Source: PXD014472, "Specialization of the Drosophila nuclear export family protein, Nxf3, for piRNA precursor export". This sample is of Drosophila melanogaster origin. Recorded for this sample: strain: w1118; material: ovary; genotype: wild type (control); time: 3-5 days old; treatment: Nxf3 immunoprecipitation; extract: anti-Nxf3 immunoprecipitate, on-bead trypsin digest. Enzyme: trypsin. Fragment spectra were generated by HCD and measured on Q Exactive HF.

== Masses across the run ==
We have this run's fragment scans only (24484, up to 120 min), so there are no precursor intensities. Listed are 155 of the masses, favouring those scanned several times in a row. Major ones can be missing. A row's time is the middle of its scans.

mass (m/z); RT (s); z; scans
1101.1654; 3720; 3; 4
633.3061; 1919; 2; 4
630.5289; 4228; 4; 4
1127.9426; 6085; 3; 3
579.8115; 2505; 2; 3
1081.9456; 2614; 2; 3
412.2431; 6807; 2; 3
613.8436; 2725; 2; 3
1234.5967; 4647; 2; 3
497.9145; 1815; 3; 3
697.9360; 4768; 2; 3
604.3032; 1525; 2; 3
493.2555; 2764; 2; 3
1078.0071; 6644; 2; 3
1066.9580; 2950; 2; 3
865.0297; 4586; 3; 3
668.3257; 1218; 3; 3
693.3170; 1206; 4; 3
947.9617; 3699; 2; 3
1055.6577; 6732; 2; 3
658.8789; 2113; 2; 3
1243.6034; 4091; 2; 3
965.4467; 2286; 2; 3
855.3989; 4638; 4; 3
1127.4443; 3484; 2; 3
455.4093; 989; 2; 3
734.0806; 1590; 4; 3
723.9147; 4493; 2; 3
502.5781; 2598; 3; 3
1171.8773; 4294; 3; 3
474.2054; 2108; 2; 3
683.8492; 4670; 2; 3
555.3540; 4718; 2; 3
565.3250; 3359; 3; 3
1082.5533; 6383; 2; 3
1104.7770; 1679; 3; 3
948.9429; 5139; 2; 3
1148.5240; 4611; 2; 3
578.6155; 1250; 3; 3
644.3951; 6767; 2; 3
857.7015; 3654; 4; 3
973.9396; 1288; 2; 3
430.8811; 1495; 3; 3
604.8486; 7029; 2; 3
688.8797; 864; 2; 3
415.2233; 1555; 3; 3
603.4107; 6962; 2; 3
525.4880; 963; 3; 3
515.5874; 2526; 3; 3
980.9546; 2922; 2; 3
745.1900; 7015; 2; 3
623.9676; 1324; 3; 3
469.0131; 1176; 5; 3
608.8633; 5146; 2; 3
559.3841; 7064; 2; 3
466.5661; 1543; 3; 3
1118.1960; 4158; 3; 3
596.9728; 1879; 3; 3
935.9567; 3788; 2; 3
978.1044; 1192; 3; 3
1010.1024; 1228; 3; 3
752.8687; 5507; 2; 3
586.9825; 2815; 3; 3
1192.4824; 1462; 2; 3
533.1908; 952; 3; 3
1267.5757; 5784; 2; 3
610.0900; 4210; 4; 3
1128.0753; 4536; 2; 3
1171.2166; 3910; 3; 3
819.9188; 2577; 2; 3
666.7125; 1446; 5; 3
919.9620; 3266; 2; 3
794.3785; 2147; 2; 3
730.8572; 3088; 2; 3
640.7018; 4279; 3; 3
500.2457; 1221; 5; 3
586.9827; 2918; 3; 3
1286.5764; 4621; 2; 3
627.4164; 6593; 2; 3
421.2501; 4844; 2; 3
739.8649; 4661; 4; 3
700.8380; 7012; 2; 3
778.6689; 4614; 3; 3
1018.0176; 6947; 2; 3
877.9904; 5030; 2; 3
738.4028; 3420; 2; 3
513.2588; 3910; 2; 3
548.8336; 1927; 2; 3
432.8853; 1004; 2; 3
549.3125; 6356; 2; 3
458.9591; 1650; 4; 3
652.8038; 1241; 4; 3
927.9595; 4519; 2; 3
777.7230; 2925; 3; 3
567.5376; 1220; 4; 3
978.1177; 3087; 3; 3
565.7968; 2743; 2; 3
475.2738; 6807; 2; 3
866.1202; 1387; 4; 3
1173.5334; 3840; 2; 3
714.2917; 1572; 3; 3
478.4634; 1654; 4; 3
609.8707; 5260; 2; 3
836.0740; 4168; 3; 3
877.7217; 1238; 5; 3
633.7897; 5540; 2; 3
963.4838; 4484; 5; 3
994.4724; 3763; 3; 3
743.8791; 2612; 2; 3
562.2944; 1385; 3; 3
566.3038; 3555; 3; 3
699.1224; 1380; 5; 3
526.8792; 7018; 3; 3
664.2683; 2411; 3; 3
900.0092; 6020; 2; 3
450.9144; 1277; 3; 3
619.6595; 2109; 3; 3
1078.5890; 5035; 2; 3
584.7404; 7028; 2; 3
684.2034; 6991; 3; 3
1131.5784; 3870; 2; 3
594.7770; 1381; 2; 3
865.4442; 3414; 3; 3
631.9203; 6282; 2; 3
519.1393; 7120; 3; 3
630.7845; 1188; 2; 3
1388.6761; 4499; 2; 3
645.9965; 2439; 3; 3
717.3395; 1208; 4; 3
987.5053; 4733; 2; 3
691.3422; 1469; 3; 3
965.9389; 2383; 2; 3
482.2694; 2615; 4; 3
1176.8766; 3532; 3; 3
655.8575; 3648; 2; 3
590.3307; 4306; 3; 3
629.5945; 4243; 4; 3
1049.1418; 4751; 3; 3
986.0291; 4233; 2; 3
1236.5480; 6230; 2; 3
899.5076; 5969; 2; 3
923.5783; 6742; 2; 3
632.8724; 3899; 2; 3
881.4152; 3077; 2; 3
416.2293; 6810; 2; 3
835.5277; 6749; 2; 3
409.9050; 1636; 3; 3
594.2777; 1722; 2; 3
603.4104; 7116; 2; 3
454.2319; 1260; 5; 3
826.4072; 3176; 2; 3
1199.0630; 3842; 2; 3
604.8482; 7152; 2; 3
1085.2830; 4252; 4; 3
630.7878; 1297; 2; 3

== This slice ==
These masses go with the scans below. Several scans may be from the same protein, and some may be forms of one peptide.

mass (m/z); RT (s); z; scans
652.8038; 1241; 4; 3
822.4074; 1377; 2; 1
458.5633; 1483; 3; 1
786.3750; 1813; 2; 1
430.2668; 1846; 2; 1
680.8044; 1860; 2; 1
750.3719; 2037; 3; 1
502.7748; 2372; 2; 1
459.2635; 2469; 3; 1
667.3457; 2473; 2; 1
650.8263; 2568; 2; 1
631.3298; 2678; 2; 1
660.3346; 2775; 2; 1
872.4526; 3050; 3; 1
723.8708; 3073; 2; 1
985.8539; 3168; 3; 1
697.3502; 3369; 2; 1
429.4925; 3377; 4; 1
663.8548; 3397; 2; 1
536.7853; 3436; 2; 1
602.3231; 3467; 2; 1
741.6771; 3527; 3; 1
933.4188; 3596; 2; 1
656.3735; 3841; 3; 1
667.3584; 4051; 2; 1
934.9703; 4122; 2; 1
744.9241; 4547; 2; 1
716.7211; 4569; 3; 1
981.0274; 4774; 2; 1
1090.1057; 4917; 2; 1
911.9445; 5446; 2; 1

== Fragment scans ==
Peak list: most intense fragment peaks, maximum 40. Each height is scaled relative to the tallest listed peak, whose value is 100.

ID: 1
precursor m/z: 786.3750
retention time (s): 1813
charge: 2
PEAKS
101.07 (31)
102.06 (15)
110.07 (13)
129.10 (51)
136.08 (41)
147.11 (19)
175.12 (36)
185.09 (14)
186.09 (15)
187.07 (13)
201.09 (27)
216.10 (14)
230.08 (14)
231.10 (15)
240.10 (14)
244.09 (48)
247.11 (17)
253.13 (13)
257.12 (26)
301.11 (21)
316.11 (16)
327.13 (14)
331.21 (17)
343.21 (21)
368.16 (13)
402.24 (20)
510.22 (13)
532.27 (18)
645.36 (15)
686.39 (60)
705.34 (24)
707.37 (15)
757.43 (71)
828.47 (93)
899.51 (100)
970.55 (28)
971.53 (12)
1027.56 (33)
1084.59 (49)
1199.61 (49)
Proposed peptides: {"GDAEDGGAAAAGQVAGVR": "99%"}
Protein: U5 small nuclear ribonucleoprotein 200 kDa helicase (Brr2, Q9VUV9)
Matched peaks:
175.12: y1
331.21: y3
402.24: y4
686.39: y7
757.43: y8
828.47: y9
899.51: y10
970.55: y11
1027.56: y12
1084.59: y13
1199.61: y14
244.09: b3
216.10: a3
186.09: internal GQ
187.07: internal DA
201.09: internal AE
230.08: internal DGG
257.12: internal AGQ
301.11: internal DGGA
316.11: internal DAE
101.07: imm. Q
102.06: imm. E

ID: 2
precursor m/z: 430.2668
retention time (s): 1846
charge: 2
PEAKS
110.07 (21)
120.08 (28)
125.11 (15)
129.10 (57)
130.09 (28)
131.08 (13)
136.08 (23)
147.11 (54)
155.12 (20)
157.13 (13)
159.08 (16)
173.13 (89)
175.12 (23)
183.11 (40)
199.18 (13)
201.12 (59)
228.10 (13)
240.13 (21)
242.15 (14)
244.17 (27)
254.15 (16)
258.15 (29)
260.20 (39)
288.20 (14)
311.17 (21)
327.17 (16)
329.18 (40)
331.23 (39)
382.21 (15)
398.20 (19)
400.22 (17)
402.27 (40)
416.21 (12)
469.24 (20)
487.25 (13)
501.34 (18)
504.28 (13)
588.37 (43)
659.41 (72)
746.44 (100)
Proposed peptides: {"LSASVAALK": "99%"}
Protein: LD34147p (Dmel\CG5080, Q7K3E2)
Matched peaks:
147.11: y1
260.20: y2
331.23: y3
402.27: y4
501.34: y5
588.37: y6
659.41: y7
746.44: y8
201.12: b2
129.10: y1-H2O
130.09: y1-NH3
183.11: b2-H2O
254.15: b3-H2O
173.13: a2
244.17: a3
131.08: internal SA-CO
159.08: internal SA
240.13: internal ASV-H2O
242.15: internal VAA
258.15: internal ASV
329.18: internal ASVA

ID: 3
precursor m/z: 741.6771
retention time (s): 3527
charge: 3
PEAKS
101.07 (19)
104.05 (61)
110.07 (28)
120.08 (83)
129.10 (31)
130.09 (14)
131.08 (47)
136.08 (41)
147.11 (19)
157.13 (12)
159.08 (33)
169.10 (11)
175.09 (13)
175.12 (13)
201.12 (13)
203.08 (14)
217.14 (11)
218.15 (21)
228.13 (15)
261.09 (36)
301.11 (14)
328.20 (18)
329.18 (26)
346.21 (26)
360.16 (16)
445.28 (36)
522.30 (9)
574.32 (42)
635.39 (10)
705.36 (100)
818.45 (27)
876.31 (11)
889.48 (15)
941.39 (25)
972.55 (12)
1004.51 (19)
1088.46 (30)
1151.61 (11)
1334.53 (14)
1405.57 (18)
Proposed peptides: {"SANSVTHEDFMDAIMEVQAK": "99%"}
Protein: 26S proteasome regulatory complex subunit p50 (Rpt5, Q9V3V6)
Matched peaks:
147.11: y1
218.15: y2
346.21: y3
445.28: y4
574.32: y5
705.36: y6
818.45: y7
889.48: y8
1004.51: y9
159.08: b2
941.39: b9
1088.46: b10
1334.53: b12
1405.57: b13
129.10: y1-H2O
130.09: y1-NH3
201.12: y2-NH3
328.20: y3-H2O
329.18: y3-NH3
131.08: a2
228.13: internal VQ
261.09: internal ME
360.16: internal MEV
101.07: imm. Q
104.05: imm. M
110.07: imm. H
120.08: imm. F

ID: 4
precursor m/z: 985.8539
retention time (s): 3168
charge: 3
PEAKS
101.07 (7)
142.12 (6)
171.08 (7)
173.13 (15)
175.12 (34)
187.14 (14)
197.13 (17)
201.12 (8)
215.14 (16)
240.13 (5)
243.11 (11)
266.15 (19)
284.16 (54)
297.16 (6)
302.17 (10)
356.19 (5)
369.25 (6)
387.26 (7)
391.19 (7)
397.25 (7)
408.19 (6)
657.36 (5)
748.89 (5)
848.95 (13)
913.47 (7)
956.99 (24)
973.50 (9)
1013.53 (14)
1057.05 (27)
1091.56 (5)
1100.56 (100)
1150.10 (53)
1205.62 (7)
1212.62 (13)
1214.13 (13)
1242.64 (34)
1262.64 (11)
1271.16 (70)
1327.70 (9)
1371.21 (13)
Proposed peptides: {"LTSLGGQVSSLSETVQRPAAPVGLSETDR": "99%"}
Protein: LD34147p (Dmel\CG5080, Q7K3E2)
Matched peaks:
175.12: y1
391.19: y3
973.50: y9
1212.62: y12
748.89: y14²⁺
848.95: y16²⁺
913.47: y17²⁺
956.99: y18²⁺
1013.53: y19²⁺
1057.05: y20²⁺
1100.56: y21²⁺
1150.10: y22²⁺
1214.13: y23²⁺
1242.64: y24²⁺
1271.16: y25²⁺
1327.70: y26²⁺
1371.21: y27²⁺
215.14: b2
302.17: b3
657.36: b7
1091.56: y21-H2O²⁺
1205.62: y23-NH3²⁺
1262.64: y25-NH3²⁺
197.13: b2-H2O
284.16: b3-H2O
397.25: b4-H2O
187.14: a2
173.13: internal SL-CO
201.12: internal SL
240.13: internal PAA
243.11: internal GGQ
356.19: internal LGGQ
101.07: imm. Q

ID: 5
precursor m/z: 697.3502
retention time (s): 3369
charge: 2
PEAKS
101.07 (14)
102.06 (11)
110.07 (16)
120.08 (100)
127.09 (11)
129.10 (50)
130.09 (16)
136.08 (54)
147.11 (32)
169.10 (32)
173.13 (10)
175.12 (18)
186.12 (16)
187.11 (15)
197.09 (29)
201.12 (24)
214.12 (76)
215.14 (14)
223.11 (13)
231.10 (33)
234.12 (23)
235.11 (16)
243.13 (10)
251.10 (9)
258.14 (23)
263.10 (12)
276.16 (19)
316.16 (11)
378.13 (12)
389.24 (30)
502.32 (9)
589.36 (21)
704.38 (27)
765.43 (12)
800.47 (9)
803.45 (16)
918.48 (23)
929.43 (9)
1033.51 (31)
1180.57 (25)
Proposed peptides: {"VNFDDVDSIIEK": "99%"}
Protein: LD24318p (Dmel\CG15514, Q9VAF2)
Matched peaks:
147.11: y1
276.16: y2
389.24: y3
502.32: y4
589.36: y5
704.38: y6
803.45: y7
918.48: y8
1033.51: y9
1180.57: y10
214.12: b2
129.10: y1-H2O
130.09: y1-NH3
258.14: y2-H2O
197.09: b2-NH3
186.12: a2
173.13: internal SI-CO
201.12: internal SI
215.14: internal IE-CO
235.11: internal FD-CO
243.13: internal IE
263.10: internal FD
378.13: internal FDD
102.06: imm. E
120.08: imm. F

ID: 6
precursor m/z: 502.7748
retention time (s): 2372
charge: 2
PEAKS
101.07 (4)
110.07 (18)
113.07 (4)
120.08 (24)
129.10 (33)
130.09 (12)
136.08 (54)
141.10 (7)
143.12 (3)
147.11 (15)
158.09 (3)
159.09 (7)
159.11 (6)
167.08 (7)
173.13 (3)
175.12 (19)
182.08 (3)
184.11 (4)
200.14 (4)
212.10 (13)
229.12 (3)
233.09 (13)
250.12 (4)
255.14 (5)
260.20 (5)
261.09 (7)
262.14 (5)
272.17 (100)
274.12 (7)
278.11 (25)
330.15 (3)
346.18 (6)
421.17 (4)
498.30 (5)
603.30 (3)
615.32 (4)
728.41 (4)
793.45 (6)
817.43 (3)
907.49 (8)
Proposed peptides: {"PNYEQLLK": "98%"}
Protein: mitogen-activated protein kinase kinase (lic, Q9U983)
Matched peaks:
147.11: y1
260.20: y2
793.45: y6
907.49: y7
212.10: b2
129.10: y1-H2O
130.09: y1-NH3
184.11: a2
421.17: internal YEQ
101.07: imm. Q
136.08: imm. Y

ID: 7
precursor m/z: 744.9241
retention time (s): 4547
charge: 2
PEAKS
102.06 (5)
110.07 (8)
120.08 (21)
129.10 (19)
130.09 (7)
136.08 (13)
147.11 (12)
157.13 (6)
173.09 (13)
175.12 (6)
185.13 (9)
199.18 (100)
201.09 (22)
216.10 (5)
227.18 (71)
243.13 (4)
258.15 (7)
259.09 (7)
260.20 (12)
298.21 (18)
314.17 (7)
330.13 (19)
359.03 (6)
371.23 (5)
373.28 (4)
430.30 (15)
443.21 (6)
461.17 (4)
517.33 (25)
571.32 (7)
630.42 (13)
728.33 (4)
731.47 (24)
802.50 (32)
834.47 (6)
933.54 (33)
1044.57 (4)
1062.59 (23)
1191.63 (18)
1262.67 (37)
Proposed peptides: {"LLAEEMATLSGLLK": "99%"}
Protein: LD34147p (Dmel\CG5080, Q7K3E2)
Matched peaks:
147.11: y1
260.20: y2
373.28: y3
430.30: y4
517.33: y5
630.42: y6
731.47: y7
802.50: y8
933.54: y9
1062.59: y10
1191.63: y11
1262.67: y12
227.18: b2
298.21: b3
129.10: y1-H2O
130.09: y1-NH3
1044.57: y10-H2O
199.18: a2
157.13: internal LA-CO
173.09: internal AT
185.13: internal LA
201.09: internal AE
258.15: internal LSG
259.09: internal EE
314.17: internal LAE
330.13: internal AEE
371.23: internal LSGL
443.21: internal LAEE
461.17: internal AEEM
102.06: imm. E

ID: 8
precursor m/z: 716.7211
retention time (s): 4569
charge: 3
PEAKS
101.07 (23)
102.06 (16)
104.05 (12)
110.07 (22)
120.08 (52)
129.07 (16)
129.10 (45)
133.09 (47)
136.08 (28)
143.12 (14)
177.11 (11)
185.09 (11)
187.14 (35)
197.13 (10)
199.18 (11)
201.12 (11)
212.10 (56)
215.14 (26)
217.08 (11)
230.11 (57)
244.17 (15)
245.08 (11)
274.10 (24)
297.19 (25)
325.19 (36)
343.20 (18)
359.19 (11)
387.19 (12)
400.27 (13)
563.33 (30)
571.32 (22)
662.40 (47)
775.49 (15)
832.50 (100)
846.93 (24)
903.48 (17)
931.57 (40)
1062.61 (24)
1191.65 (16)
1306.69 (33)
Proposed peptides: {"GATLLSEGIDEMVGIVYRPK": "99%"}
Protein: U5 small nuclear ribonucleoprotein 200 kDa helicase (Brr2, Q9VUV9)
Matched peaks:
244.17: y2
400.27: y3
563.33: y4
662.40: y5
775.49: y6
832.50: y7
931.57: y8
1062.61: y9
1191.65: y10
1306.69: y11
846.93: y15²⁺
903.48: y16²⁺
129.07: b2
230.11: b3
343.20: b4
129.10: y1-H2O
212.10: b3-H2O
325.19: b4-H2O
101.07: a2
187.14: internal TL-CO
197.13: internal TL-H2O
201.12: internal LS
215.14: internal TL
217.08: internal SE
245.08: internal DE
274.10: internal SEG
387.19: internal LSEG
102.06: imm. E
104.05: imm. M
136.08: imm. Y

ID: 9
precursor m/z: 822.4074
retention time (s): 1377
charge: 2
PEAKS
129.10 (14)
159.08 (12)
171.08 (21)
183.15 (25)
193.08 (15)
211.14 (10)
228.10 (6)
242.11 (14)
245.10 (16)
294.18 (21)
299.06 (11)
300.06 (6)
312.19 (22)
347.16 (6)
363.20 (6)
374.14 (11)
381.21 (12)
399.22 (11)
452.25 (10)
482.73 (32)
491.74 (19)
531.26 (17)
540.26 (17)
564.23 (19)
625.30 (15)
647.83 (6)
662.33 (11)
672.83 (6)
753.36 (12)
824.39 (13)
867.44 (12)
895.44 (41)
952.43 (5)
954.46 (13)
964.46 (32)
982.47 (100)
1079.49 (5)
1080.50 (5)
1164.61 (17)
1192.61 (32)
Proposed peptides: {"RPQQDQAASPITSASS": "99%"}
Protein: RH57813p (Shc, Q6NPB1)
Matched peaks:
193.08: y2
662.33: y7
625.30: b5
753.36: b6
824.39: b7
895.44: b8
982.47: b9
491.74: b9²⁺
540.26: b10²⁺
1192.61: b11
964.46: b9-H2O
482.73: b9-H2O²⁺
531.26: b10-H2O²⁺
867.44: a8
1164.61: a11
159.08: internal AS
183.15: internal PI-CO
211.14: internal PI
294.18: internal PIT-H2O
312.19: internal PIT
347.16: internal TSAS
399.22: internal SPIT

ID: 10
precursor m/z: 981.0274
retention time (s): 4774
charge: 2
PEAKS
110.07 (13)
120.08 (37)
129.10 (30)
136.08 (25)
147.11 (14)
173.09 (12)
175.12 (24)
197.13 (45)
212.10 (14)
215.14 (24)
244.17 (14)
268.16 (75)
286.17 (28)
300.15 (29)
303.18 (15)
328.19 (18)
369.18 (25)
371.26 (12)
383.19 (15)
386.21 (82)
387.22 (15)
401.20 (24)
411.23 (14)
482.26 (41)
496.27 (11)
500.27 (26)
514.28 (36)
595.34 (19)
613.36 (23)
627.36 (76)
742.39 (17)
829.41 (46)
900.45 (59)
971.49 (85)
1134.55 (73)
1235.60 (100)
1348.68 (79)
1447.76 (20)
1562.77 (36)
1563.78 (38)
Proposed peptides: {"LTAIDVLTYAASDLQPNR": "99%"}
Protein: U5 small nuclear ribonucleoprotein 200 kDa helicase (Brr2, Q9VUV9)
Matched peaks:
175.12: y1
386.21: y3
627.36: y5
742.39: y6
829.41: y7
900.45: y8
971.49: y9
1134.55: y10
1235.60: y11
1348.68: y12
1562.77: y14
215.14: b2
286.17: b3
613.36: b6
1447.76: b14
197.13: b2-H2O
268.16: b3-H2O
595.34: b6-H2O
173.09: internal TA
212.10: internal PN
300.15: internal AID
328.19: internal IDV
401.20: internal TAID
136.08: imm. Y
1563.78: y14 iso1

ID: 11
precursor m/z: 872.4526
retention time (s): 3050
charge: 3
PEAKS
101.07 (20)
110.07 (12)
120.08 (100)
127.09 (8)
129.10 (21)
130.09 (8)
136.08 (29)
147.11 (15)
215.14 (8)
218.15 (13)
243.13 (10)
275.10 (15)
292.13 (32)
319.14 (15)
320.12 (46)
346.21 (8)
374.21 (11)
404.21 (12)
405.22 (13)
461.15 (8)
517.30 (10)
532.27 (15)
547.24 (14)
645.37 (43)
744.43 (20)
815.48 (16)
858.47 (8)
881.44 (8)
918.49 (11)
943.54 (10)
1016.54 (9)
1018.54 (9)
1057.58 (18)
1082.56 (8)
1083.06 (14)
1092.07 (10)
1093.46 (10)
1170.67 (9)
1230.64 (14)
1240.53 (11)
Proposed peptides: not identified

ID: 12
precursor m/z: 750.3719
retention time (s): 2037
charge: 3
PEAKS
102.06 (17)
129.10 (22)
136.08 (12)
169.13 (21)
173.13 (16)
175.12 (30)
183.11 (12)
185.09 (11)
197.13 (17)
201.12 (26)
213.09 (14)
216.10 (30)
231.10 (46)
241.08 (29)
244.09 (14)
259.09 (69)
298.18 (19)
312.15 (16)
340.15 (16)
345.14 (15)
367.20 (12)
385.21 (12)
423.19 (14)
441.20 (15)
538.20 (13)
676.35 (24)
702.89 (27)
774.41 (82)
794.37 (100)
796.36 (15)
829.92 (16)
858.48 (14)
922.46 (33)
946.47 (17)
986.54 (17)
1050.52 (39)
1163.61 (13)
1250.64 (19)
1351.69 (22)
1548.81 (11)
Proposed peptides: {"EEVTNEPVTSIQKPETYER": "99%"}
Protein: LD40589p (Dmel\CG9839, Q9VHL1)
Matched peaks:
175.12: y1
794.37: y6
922.46: y7
1050.52: y8
1163.61: y9
1250.64: y10
1351.69: y11
676.35: y11²⁺
774.41: y13²⁺
946.47: y16²⁺
259.09: b2
829.92: y14-H2O²⁺
241.08: b2-H2O
340.15: b3-H2O
441.20: b4-H2O
102.06: a1
231.10: a2
169.13: internal PV-CO
173.13: internal VT-CO
183.11: internal VT-H2O
197.13: internal PV
201.12: internal VT
216.10: internal TN
244.09: internal NE
298.18: internal PVT
345.14: internal TNE
385.21: internal PVTS
136.08: imm. Y

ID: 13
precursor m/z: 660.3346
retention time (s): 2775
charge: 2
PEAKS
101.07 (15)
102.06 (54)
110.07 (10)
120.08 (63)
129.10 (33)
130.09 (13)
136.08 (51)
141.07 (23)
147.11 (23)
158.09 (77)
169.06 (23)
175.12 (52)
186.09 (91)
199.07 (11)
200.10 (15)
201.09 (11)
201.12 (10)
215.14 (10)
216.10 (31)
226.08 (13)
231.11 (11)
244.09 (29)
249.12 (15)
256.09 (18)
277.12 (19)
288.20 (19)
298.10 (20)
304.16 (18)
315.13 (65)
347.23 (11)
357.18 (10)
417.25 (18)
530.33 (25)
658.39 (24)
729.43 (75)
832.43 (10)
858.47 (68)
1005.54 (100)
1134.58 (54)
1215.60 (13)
Proposed peptides: {"NAEFEAQLLER": "99%"}
Protein: LD34147p (Dmel\CG5080, Q7K3E2)
Matched peaks:
175.12: y1
304.16: y2
417.25: y3
530.33: y4
658.39: y5
729.43: y6
858.47: y7
1005.54: y8
1134.58: y9
186.09: b2
315.13: b3
169.06: b2-NH3
298.10: b3-NH3
158.09: a2
200.10: internal AQ
201.09: internal AE
249.12: internal EF-CO
277.12: internal EF
101.07: imm. Q
102.06: imm. E
120.08: imm. F

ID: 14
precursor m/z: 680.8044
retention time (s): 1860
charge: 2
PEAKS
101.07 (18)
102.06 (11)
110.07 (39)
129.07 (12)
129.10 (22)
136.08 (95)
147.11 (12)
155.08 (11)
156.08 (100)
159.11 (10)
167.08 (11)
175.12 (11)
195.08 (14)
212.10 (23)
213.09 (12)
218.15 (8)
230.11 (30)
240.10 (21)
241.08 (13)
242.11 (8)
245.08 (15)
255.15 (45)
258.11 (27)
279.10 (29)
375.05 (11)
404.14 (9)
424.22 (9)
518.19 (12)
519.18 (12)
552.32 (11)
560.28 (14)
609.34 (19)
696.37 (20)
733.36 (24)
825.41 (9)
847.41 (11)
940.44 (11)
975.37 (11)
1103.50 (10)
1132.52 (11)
Proposed peptides: {"NNPGMNPAEFNR": "90%"}
Protein: IP16222p1 (CG5792-RD, G4LU74)
Matched peaks:
175.12: y1
733.36: y6
847.41: y7
1132.52: y10
102.06: imm. E

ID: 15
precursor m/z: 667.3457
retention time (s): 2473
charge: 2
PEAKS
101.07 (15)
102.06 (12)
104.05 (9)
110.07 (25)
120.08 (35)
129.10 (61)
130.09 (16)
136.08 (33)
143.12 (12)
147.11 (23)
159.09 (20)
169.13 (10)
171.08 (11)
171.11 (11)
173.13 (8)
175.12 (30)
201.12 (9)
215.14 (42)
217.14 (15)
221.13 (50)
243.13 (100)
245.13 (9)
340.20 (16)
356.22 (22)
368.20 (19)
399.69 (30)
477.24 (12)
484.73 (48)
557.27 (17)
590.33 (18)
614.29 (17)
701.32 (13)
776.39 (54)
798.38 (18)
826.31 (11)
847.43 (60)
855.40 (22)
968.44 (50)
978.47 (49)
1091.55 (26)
Proposed peptides: {"IEIMAGEISQSR": "99%"}
Protein: LD34147p (Dmel\CG5080, Q7K3E2)
Matched peaks:
175.12: y1
477.24: y4
590.33: y5
776.39: y7
847.43: y8
978.47: y9
1091.55: y10
243.13: b2
356.22: b3
215.14: a2
101.07: imm. Q
102.06: imm. E
104.05: imm. M

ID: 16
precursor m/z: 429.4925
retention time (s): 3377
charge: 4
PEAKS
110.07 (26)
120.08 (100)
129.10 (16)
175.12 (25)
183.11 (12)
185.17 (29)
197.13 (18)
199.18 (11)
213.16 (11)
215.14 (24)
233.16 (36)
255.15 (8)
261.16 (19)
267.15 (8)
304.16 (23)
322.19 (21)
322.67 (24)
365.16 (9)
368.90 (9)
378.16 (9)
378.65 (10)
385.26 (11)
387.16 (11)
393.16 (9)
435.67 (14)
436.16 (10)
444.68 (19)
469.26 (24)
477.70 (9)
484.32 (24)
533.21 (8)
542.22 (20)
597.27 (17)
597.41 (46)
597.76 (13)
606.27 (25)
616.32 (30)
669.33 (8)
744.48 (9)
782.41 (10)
Proposed peptides: {"LVIIDEIHLLHDER": "90%"}
Protein: U5 small nuclear ribonucleoprotein 200 kDa helicase (Brr2, Q9VUV9)
Matched peaks:
175.12: y1
304.16: y2
669.33: y5
782.41: y6
213.16: b2
185.17: a2
110.07: imm. H

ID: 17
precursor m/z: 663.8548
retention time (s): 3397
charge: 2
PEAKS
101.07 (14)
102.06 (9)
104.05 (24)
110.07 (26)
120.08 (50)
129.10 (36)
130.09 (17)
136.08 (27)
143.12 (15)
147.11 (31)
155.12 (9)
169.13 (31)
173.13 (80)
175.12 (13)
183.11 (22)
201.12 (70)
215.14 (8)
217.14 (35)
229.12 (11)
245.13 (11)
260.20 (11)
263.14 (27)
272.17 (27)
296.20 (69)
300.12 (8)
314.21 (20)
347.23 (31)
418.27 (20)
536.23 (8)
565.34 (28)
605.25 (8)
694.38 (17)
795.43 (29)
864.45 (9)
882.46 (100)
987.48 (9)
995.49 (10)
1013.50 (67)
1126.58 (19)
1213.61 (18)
Proposed peptides: {"LSLMSTEFASIK": "99%"}
Protein: LD34147p (Dmel\CG5080, Q7K3E2)
Matched peaks:
147.11: y1
260.20: y2
347.23: y3
418.27: y4
565.34: y5
694.38: y6
795.43: y7
882.46: y8
1013.50: y9
1126.58: y10
1213.61: y11
201.12: b2
314.21: b3
129.10: y1-H2O
130.09: y1-NH3
864.45: y8-H2O
995.49: y9-H2O
183.11: b2-H2O
296.20: b3-H2O
173.13: a2
217.14: internal LM-CO
245.13: internal LM
102.06: imm. E
104.05: imm. M
120.08: imm. F

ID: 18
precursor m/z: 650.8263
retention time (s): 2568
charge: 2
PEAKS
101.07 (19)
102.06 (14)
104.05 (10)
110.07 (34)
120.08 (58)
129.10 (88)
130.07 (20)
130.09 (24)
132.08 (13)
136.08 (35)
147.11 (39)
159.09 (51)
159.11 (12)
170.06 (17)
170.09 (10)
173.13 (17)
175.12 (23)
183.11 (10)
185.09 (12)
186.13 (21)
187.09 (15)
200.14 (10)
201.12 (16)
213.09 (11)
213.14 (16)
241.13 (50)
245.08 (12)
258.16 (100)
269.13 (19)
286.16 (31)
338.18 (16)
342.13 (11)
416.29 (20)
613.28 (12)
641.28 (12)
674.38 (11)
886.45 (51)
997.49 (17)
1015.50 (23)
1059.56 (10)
Proposed peptides: {"WVEPDEEGLVK": "99%"}
Protein: Flap endonuclease 1 (Fen1, Q7K7A9)
Matched peaks:
147.11: y1
416.29: y4
674.38: y6
886.45: y8
1015.50: y9
286.16: b2
129.10: y1-H2O
130.09: y1-NH3
997.49: y9-H2O
258.16: a2
342.13: internal EPD
641.28: internal PDEEGL
102.06: imm. E
159.09: imm. W

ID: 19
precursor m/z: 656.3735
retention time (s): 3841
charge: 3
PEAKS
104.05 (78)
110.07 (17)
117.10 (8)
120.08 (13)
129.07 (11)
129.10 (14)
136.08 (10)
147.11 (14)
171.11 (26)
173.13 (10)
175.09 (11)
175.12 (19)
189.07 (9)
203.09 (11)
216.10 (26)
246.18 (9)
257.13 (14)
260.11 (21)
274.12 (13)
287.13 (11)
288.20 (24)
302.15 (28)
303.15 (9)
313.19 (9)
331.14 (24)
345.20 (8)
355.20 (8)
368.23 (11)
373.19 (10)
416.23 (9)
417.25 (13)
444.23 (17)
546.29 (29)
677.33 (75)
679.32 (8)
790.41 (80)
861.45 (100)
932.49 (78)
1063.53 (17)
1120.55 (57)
Proposed peptides: {"TNALLLHMLTEQSGLVVK": "90%"}
Protein: LD40589p (Dmel\CG9839, Q9VHL1)
Matched peaks:
147.11: y1
246.18: y2
173.13: y3²⁺
216.10: b2
287.13: b3
129.10: y1-H2O
104.05: imm. M
110.07: imm. H

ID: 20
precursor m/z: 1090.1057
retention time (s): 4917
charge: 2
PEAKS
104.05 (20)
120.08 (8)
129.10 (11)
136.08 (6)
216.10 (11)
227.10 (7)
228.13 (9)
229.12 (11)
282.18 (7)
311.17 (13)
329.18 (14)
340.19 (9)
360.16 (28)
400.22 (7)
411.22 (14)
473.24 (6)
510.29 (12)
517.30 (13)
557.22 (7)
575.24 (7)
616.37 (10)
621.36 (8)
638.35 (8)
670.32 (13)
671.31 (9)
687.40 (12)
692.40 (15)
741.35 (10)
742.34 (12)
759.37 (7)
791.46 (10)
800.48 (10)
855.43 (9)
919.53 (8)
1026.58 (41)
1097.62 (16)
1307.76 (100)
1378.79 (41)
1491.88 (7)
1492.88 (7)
Proposed peptides: {"LDMINTLAPLAPELAVQLEK": "99%"}
Protein: Probable rRNA-processing protein EBP2 homolog (CG1542, Q9V9Z9)
Matched peaks:
517.30: y4
616.37: y5
687.40: y6
800.48: y7
1026.58: y9
1097.62: y10
1307.76: y12
1378.79: y13
1491.88: y14
229.12: b2
360.16: b3
473.24: b4
129.10: y1-H2O
670.32: b6-H2O
671.31: b6-NH3
855.43: b8-NH3
216.10: internal NT
227.10: internal PE
228.13: internal IN
282.18: internal LAP
311.17: internal INT-H2O
329.18: internal INT
340.19: internal PEL
400.22: internal NTLA
411.22: internal LAPE
510.29: internal PELAV
621.36: internal PLAPEL
638.35: internal PELAVQ
104.05: imm. M
1492.88: y14 iso1

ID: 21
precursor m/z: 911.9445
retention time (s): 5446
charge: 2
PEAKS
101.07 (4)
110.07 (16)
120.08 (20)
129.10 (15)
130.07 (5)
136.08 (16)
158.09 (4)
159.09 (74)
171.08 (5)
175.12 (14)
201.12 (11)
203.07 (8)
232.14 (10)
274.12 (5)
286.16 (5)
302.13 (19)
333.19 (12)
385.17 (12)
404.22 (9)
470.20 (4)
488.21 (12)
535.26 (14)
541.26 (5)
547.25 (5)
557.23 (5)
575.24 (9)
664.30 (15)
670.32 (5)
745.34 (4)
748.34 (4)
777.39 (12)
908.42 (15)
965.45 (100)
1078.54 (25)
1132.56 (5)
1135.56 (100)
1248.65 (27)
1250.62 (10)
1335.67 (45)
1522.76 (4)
Proposed peptides: {"SDVWSLGIGMIEMATGR": "99%"}
Protein: mitogen-activated protein kinase kinase (lic, Q9U983)
Matched peaks:
175.12: y1
232.14: y2
333.19: y3
404.22: y4
535.26: y5
664.30: y6
777.39: y7
908.42: y8
965.45: y9
1078.54: y10
1135.56: y11
1248.65: y12
1335.67: y13
203.07: b2
302.13: b3
488.21: b4
575.24: b5
745.34: b7
158.09: y1-NH3
470.20: b4-H2O
557.23: b5-H2O
670.32: b6-H2O
547.25: a5
201.12: internal SL
274.12: internal WS
286.16: internal VW
159.09: imm. W

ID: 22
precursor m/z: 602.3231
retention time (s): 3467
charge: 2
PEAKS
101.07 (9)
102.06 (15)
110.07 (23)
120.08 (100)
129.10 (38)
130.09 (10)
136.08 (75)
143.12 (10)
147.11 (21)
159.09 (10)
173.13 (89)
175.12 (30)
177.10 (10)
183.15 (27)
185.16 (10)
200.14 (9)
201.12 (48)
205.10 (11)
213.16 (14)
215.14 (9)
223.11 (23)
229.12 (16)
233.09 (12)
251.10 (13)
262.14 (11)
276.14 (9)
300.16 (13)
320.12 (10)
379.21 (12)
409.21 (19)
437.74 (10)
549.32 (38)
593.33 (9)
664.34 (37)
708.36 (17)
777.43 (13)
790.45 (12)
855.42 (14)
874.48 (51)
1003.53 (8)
Proposed peptides: {"SLEPIN[+0.9840]GIFGR": "99%"}
Protein: LD34147p (Dmel\CG5080, Q7K3E2)
Matched peaks:
175.12: y1
379.21: y3
549.32: y5
664.34: y6
777.43: y7
874.48: y8
437.74: y8²⁺
1003.53: y9
201.12: b2
409.21: b4-H2O
173.13: a2
177.10: internal FG-CO
205.10: internal FG
229.12: internal IN[+0.9840]
102.06: imm. E
120.08: imm. F

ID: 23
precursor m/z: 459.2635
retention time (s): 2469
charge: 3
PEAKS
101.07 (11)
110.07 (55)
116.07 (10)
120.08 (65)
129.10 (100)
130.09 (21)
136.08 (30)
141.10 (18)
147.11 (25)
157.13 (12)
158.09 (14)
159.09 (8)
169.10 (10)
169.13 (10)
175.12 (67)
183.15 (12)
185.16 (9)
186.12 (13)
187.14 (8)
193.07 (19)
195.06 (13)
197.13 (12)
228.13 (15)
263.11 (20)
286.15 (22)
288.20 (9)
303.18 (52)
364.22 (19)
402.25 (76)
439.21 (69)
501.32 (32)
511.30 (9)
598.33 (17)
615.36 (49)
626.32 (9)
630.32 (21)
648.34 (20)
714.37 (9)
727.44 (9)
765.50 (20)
Proposed peptides: {"KVDFGTLNVVQR": "99%"}
Protein: LD34147p (Dmel\CG5080, Q7K3E2)
Matched peaks:
175.12: y1
303.18: y2
402.25: y3
501.32: y4
615.36: y5
648.34: b6
158.09: y1-NH3
286.15: y2-NH3
598.33: y5-NH3
228.13: internal LN
101.07: imm. Q
120.08: imm. F

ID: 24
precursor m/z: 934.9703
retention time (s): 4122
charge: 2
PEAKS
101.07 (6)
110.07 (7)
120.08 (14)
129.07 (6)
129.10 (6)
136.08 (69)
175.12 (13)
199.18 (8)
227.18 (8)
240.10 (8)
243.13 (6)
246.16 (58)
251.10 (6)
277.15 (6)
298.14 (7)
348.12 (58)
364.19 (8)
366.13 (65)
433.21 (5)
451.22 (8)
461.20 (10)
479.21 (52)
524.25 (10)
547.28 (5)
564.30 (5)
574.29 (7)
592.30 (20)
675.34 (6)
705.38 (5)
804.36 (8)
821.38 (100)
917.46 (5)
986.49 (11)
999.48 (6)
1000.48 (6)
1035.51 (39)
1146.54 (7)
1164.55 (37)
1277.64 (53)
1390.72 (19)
Proposed peptides: {"DSYLILETLPAEYDAR": "99%"}
Protein: 26S proteasome regulatory complex subunit p50 (Rpt5, Q9V3V6)
Matched peaks:
175.12: y1
246.16: y2
524.25: y4
821.38: y7
1035.51: y9
1164.55: y10
1277.64: y11
1390.72: y12
366.13: b3
479.21: b4
592.30: b5
705.38: b6
804.36: y7-NH3
1146.54: y10-H2O
348.12: b3-H2O
461.20: b4-H2O
574.29: b5-H2O
917.46: b8-H2O
451.22: a4
564.30: a5
199.18: internal LI-CO
227.18: internal LI
243.13: internal LE
251.10: internal SY
277.15: internal YL
298.14: internal PAE
364.19: internal SYL
136.08: imm. Y

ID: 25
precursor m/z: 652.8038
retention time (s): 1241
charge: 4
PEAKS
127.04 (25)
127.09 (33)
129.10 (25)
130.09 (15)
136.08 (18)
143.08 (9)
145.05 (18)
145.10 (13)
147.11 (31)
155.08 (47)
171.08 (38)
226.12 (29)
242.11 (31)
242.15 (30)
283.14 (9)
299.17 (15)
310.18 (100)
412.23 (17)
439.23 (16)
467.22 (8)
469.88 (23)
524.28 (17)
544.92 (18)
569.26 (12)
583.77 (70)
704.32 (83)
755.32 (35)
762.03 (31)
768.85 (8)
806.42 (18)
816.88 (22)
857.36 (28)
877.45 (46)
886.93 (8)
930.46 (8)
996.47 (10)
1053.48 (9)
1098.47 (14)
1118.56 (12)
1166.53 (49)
Proposed peptides: unidentified

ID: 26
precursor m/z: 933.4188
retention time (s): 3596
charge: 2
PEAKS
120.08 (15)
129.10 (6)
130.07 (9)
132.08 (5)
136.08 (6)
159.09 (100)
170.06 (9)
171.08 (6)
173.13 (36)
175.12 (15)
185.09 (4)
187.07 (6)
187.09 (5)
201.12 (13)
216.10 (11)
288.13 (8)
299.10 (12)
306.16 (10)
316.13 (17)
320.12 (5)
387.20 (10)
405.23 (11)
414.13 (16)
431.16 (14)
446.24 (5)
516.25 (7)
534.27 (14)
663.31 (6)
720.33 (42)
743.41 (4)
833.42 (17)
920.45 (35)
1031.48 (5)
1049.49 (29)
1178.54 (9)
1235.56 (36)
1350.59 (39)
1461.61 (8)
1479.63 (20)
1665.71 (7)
Proposed peptides: {"SIWEDGEESLGEEVMR": "99%"}
Protein: 26S proteasome regulatory complex subunit p50 (Rpt5, Q9V3V6)
Matched peaks:
175.12: y1
306.16: y2
405.23: y3
534.27: y4
663.31: y5
720.33: y6
833.42: y7
920.45: y8
1049.49: y9
1178.54: y10
1235.56: y11
1350.59: y12
1479.63: y13
1665.71: y14
201.12: b2
387.20: b3
516.25: b4
1461.61: b13
1031.48: y9-H2O
173.13: a2
187.07: internal GE
288.13: internal WE-CO
316.13: internal WE
431.16: internal WED
159.09: imm. W

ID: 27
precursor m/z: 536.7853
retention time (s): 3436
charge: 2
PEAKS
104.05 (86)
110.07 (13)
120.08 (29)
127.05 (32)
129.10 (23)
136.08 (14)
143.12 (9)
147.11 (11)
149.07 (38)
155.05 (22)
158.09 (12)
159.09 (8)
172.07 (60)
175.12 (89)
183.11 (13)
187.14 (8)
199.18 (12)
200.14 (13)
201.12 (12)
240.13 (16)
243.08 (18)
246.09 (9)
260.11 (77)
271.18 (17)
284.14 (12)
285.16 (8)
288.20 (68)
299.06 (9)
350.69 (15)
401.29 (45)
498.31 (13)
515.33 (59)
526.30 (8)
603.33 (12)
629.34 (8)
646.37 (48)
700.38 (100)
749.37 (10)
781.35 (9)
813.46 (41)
Proposed peptides: {"MQLPWLER": "95%"}
Protein: Probable rRNA-processing protein EBP2 homolog (CG1542, Q9V9Z9)
Matched peaks:
175.12: y1
603.33: y4
700.38: y5
350.69: y5²⁺
813.46: y6
260.11: b2
158.09: y1-NH3
243.08: b2-NH3
284.14: internal PW
104.05: imm. M
159.09: imm. W

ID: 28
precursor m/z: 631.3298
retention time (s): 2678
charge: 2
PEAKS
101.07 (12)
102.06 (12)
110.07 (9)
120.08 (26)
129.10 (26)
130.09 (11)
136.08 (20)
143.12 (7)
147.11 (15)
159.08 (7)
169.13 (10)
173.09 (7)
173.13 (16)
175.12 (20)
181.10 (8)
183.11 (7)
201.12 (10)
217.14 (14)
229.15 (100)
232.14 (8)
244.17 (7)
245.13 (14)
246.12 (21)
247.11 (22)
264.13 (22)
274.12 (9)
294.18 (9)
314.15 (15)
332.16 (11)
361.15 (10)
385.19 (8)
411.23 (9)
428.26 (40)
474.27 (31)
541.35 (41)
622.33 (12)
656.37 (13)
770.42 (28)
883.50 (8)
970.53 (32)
Proposed peptides: {"QYSINDLPVGR": "99%"}
Protein: Thioredoxin-dependent peroxide reductase, mitochondrial (Prx3, Q9VEJ0)
Matched peaks:
175.12: y1
232.14: y2
428.26: y4
541.35: y5
656.37: y6
770.42: y7
883.50: y8
970.53: y9
411.23: y4-NH3
274.12: b2-H2O
361.15: b3-H2O
101.07: a1
264.13: a2
622.33: parent-H2O²⁺
173.13: internal SI-CO
183.11: internal SI-H2O
201.12: internal SI
136.08: imm. Y

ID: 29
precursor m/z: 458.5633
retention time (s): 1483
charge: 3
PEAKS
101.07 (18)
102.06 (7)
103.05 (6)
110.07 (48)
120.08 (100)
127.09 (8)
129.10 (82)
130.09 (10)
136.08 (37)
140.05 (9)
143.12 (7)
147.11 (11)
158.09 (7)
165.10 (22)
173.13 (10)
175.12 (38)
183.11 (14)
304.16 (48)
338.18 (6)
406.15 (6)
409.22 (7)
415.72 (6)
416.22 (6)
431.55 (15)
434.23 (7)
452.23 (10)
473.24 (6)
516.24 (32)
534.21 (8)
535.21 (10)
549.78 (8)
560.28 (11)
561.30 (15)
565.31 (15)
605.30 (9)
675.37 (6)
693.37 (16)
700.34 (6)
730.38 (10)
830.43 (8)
Proposed peptides: {"FQGPNHQINYR": "99%"}
Protein: IP16222p1 (CG5792-RD, G4LU74)
Matched peaks:
175.12: y1
338.18: y2
452.23: y3
565.31: y4
693.37: y5
830.43: y6
415.72: y6²⁺
549.78: y9²⁺
158.09: y1-NH3
101.07: imm. Q
110.07: imm. H
120.08: imm. F
136.08: imm. Y
416.22: y6²⁺ iso1

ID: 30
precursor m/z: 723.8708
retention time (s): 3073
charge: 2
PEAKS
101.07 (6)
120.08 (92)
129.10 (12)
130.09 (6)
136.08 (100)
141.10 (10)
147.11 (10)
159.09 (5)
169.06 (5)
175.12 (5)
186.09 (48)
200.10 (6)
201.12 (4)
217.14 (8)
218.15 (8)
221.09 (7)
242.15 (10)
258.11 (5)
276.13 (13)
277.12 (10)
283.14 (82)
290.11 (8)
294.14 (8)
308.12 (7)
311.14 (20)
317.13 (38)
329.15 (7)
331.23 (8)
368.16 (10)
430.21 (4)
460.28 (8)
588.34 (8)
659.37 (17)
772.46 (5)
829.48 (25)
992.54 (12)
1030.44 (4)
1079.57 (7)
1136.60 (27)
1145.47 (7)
Proposed peptides: {"FYGSYGLAQELAK": "99%"}
Protein: LD40589p (Dmel\CG9839, Q9VHL1)
Matched peaks:
147.11: y1
218.15: y2
331.23: y3
460.28: y4
588.34: y5
659.37: y6
772.46: y7
829.48: y8
992.54: y9
1079.57: y10
1136.60: y11
311.14: b2
368.16: b3
129.10: y1-H2O
130.09: y1-NH3
201.12: y2-NH3
283.14: a2
200.10: internal AQ
221.09: internal YG
242.15: internal GLA
258.11: internal QE
290.11: internal YGS-H2O
308.12: internal YGS
329.15: internal AQE
101.07: imm. Q
120.08: imm. F
136.08: imm. Y

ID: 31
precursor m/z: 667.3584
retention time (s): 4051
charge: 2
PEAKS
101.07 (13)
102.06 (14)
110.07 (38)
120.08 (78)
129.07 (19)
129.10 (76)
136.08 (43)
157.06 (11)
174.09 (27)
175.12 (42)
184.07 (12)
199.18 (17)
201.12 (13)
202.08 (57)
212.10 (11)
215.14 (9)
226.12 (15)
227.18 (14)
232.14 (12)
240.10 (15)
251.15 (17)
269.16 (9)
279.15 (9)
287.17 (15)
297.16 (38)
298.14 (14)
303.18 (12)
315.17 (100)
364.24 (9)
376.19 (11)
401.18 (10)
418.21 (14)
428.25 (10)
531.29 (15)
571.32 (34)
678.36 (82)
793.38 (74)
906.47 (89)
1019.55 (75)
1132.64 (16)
Proposed peptides: {"NSLLLDFINER": "99%"}
Protein: LD40589p (Dmel\CG9839, Q9VHL1)
Matched peaks:
175.12: y1
418.21: y3
531.29: y4
678.36: y5
793.38: y6
906.47: y7
1019.55: y8
1132.64: y9
202.08: b2
315.17: b3
428.25: b4
401.18: y3-NH3
184.07: b2-H2O
297.16: b3-H2O
298.14: b3-NH3
174.09: a2
287.17: a3
199.18: internal LL-CO
201.12: internal SL
227.18: internal LL
376.19: internal LDF
102.06: imm. E
120.08: imm. F

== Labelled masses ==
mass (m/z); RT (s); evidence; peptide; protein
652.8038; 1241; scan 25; no label; -
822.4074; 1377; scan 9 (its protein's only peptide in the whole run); RPQQDQAASPITSASS; Shc (rests on one peptide)
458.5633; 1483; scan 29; FQGPNHQINYR; IP16222p1 (G4LU74)
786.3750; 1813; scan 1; GDAEDGGAAAAGQVAGVR; Brr2
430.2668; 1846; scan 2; LSASVAALK; LD34147p (Q7K3E2)
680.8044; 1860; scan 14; NNPGMNPAEFNR; IP16222p1 (G4LU74)
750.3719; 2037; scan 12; EEVTNEPVTSIQKPETYER; LD40589p (Q9VHL1)
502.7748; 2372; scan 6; PNYEQLLK; lic
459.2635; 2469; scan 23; KVDFGTLNVVQR; LD34147p (Q7K3E2)
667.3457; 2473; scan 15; IEIMAGEISQSR; LD34147p (Q7K3E2)
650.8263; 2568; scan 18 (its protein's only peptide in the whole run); WVEPDEEGLVK; Fen1 (rests on one peptide)
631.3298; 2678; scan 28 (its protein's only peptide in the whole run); QYSINDLPVGR; Prx3 (rests on one peptide)
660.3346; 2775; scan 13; NAEFEAQLLER; LD34147p (Q7K3E2)
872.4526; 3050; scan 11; no label; -
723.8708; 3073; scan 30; FYGSYGLAQELAK; LD40589p (Q9VHL1)
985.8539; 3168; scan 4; LTSLGGQVSSLSETVQRPAAPVGLSETDR; LD34147p (Q7K3E2)
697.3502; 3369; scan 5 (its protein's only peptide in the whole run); VNFDDVDSIIEK; LD24318p (Q9VAF2) (rests on one peptide)
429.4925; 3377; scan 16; LVIIDEIHLLHDER; Brr2
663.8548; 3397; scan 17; LSLMSTEFASIK; LD34147p (Q7K3E2)
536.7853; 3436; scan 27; MQLPWLER; CG1542
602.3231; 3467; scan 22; SLEPIN[+0.9840]GIFGR; LD34147p (Q7K3E2)
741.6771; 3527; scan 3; SANSVTHEDFMDAIMEVQAK; Rpt5
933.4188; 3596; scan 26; SIWEDGEESLGEEVMR; Rpt5
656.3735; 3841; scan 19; TNALLLHMLTEQSGLVVK; LD40589p (Q9VHL1)
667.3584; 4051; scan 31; NSLLLDFINER; LD40589p (Q9VHL1)
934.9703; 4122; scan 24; DSYLILETLPAEYDAR; Rpt5
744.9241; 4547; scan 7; LLAEEMATLSGLLK; LD34147p (Q7K3E2)
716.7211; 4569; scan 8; GATLLSEGIDEMVGIVYRPK; Brr2
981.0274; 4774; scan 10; LTAIDVLTYAASDLQPNR; Brr2
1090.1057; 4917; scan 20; LDMINTLAPLAPELAVQLEK; CG1542
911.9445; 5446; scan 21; SDVWSLGIGMIEMATGR; lic

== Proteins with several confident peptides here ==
- Scans 1, 8, 10 and 16: 4 peptides of U5 small nuclear ribonucleoprotein 200 kDa helicase (Brr2, Q9VUV9). These scans cover residues 86-105, 389-406, 611-624 and 1570-1587 of its 2142 residues.
- Scans 2, 4, 7, 13, 15, 17, 22 and 23: 8 peptides of LD34147p (Dmel\CG5080, Q7K3E2). These scans cover residues 79-89, 176-184, 230-269, 367-378, 382-395, 431-442 and 491-502 of its 554 residues.
- Scans 3, 24 and 26: 3 peptides of 26S proteasome regulatory complex subunit p50 (Rpt5, Q9V3V6). These scans cover residues 9-24, 145-160 and 400-419 of its 428 residues.
- Scans 6 and 21: 2 peptides of mitogen-activated protein kinase kinase (lic, Q9U983). These scans cover residues 231-247 and 296-303 of its 335 residues.
- Scans 12, 19, 30 and 31: 4 peptides of LD40589p (Dmel\CG9839, Q9VHL1). These scans cover residues 245-255, 291-308, 355-367 and 522-540 of its 622 residues.
- Scans 14 and 29: 2 peptides of IP16222p1 (CG5792-RD, G4LU74). These scans cover residues 231-242 and 421-431 of its 1123 residues.
- Scans 20 and 27: 2 peptides of Probable rRNA-processing protein EBP2 homolog (CG1542, Q9V9Z9). These scans cover residues 62-89 of its 307 residues.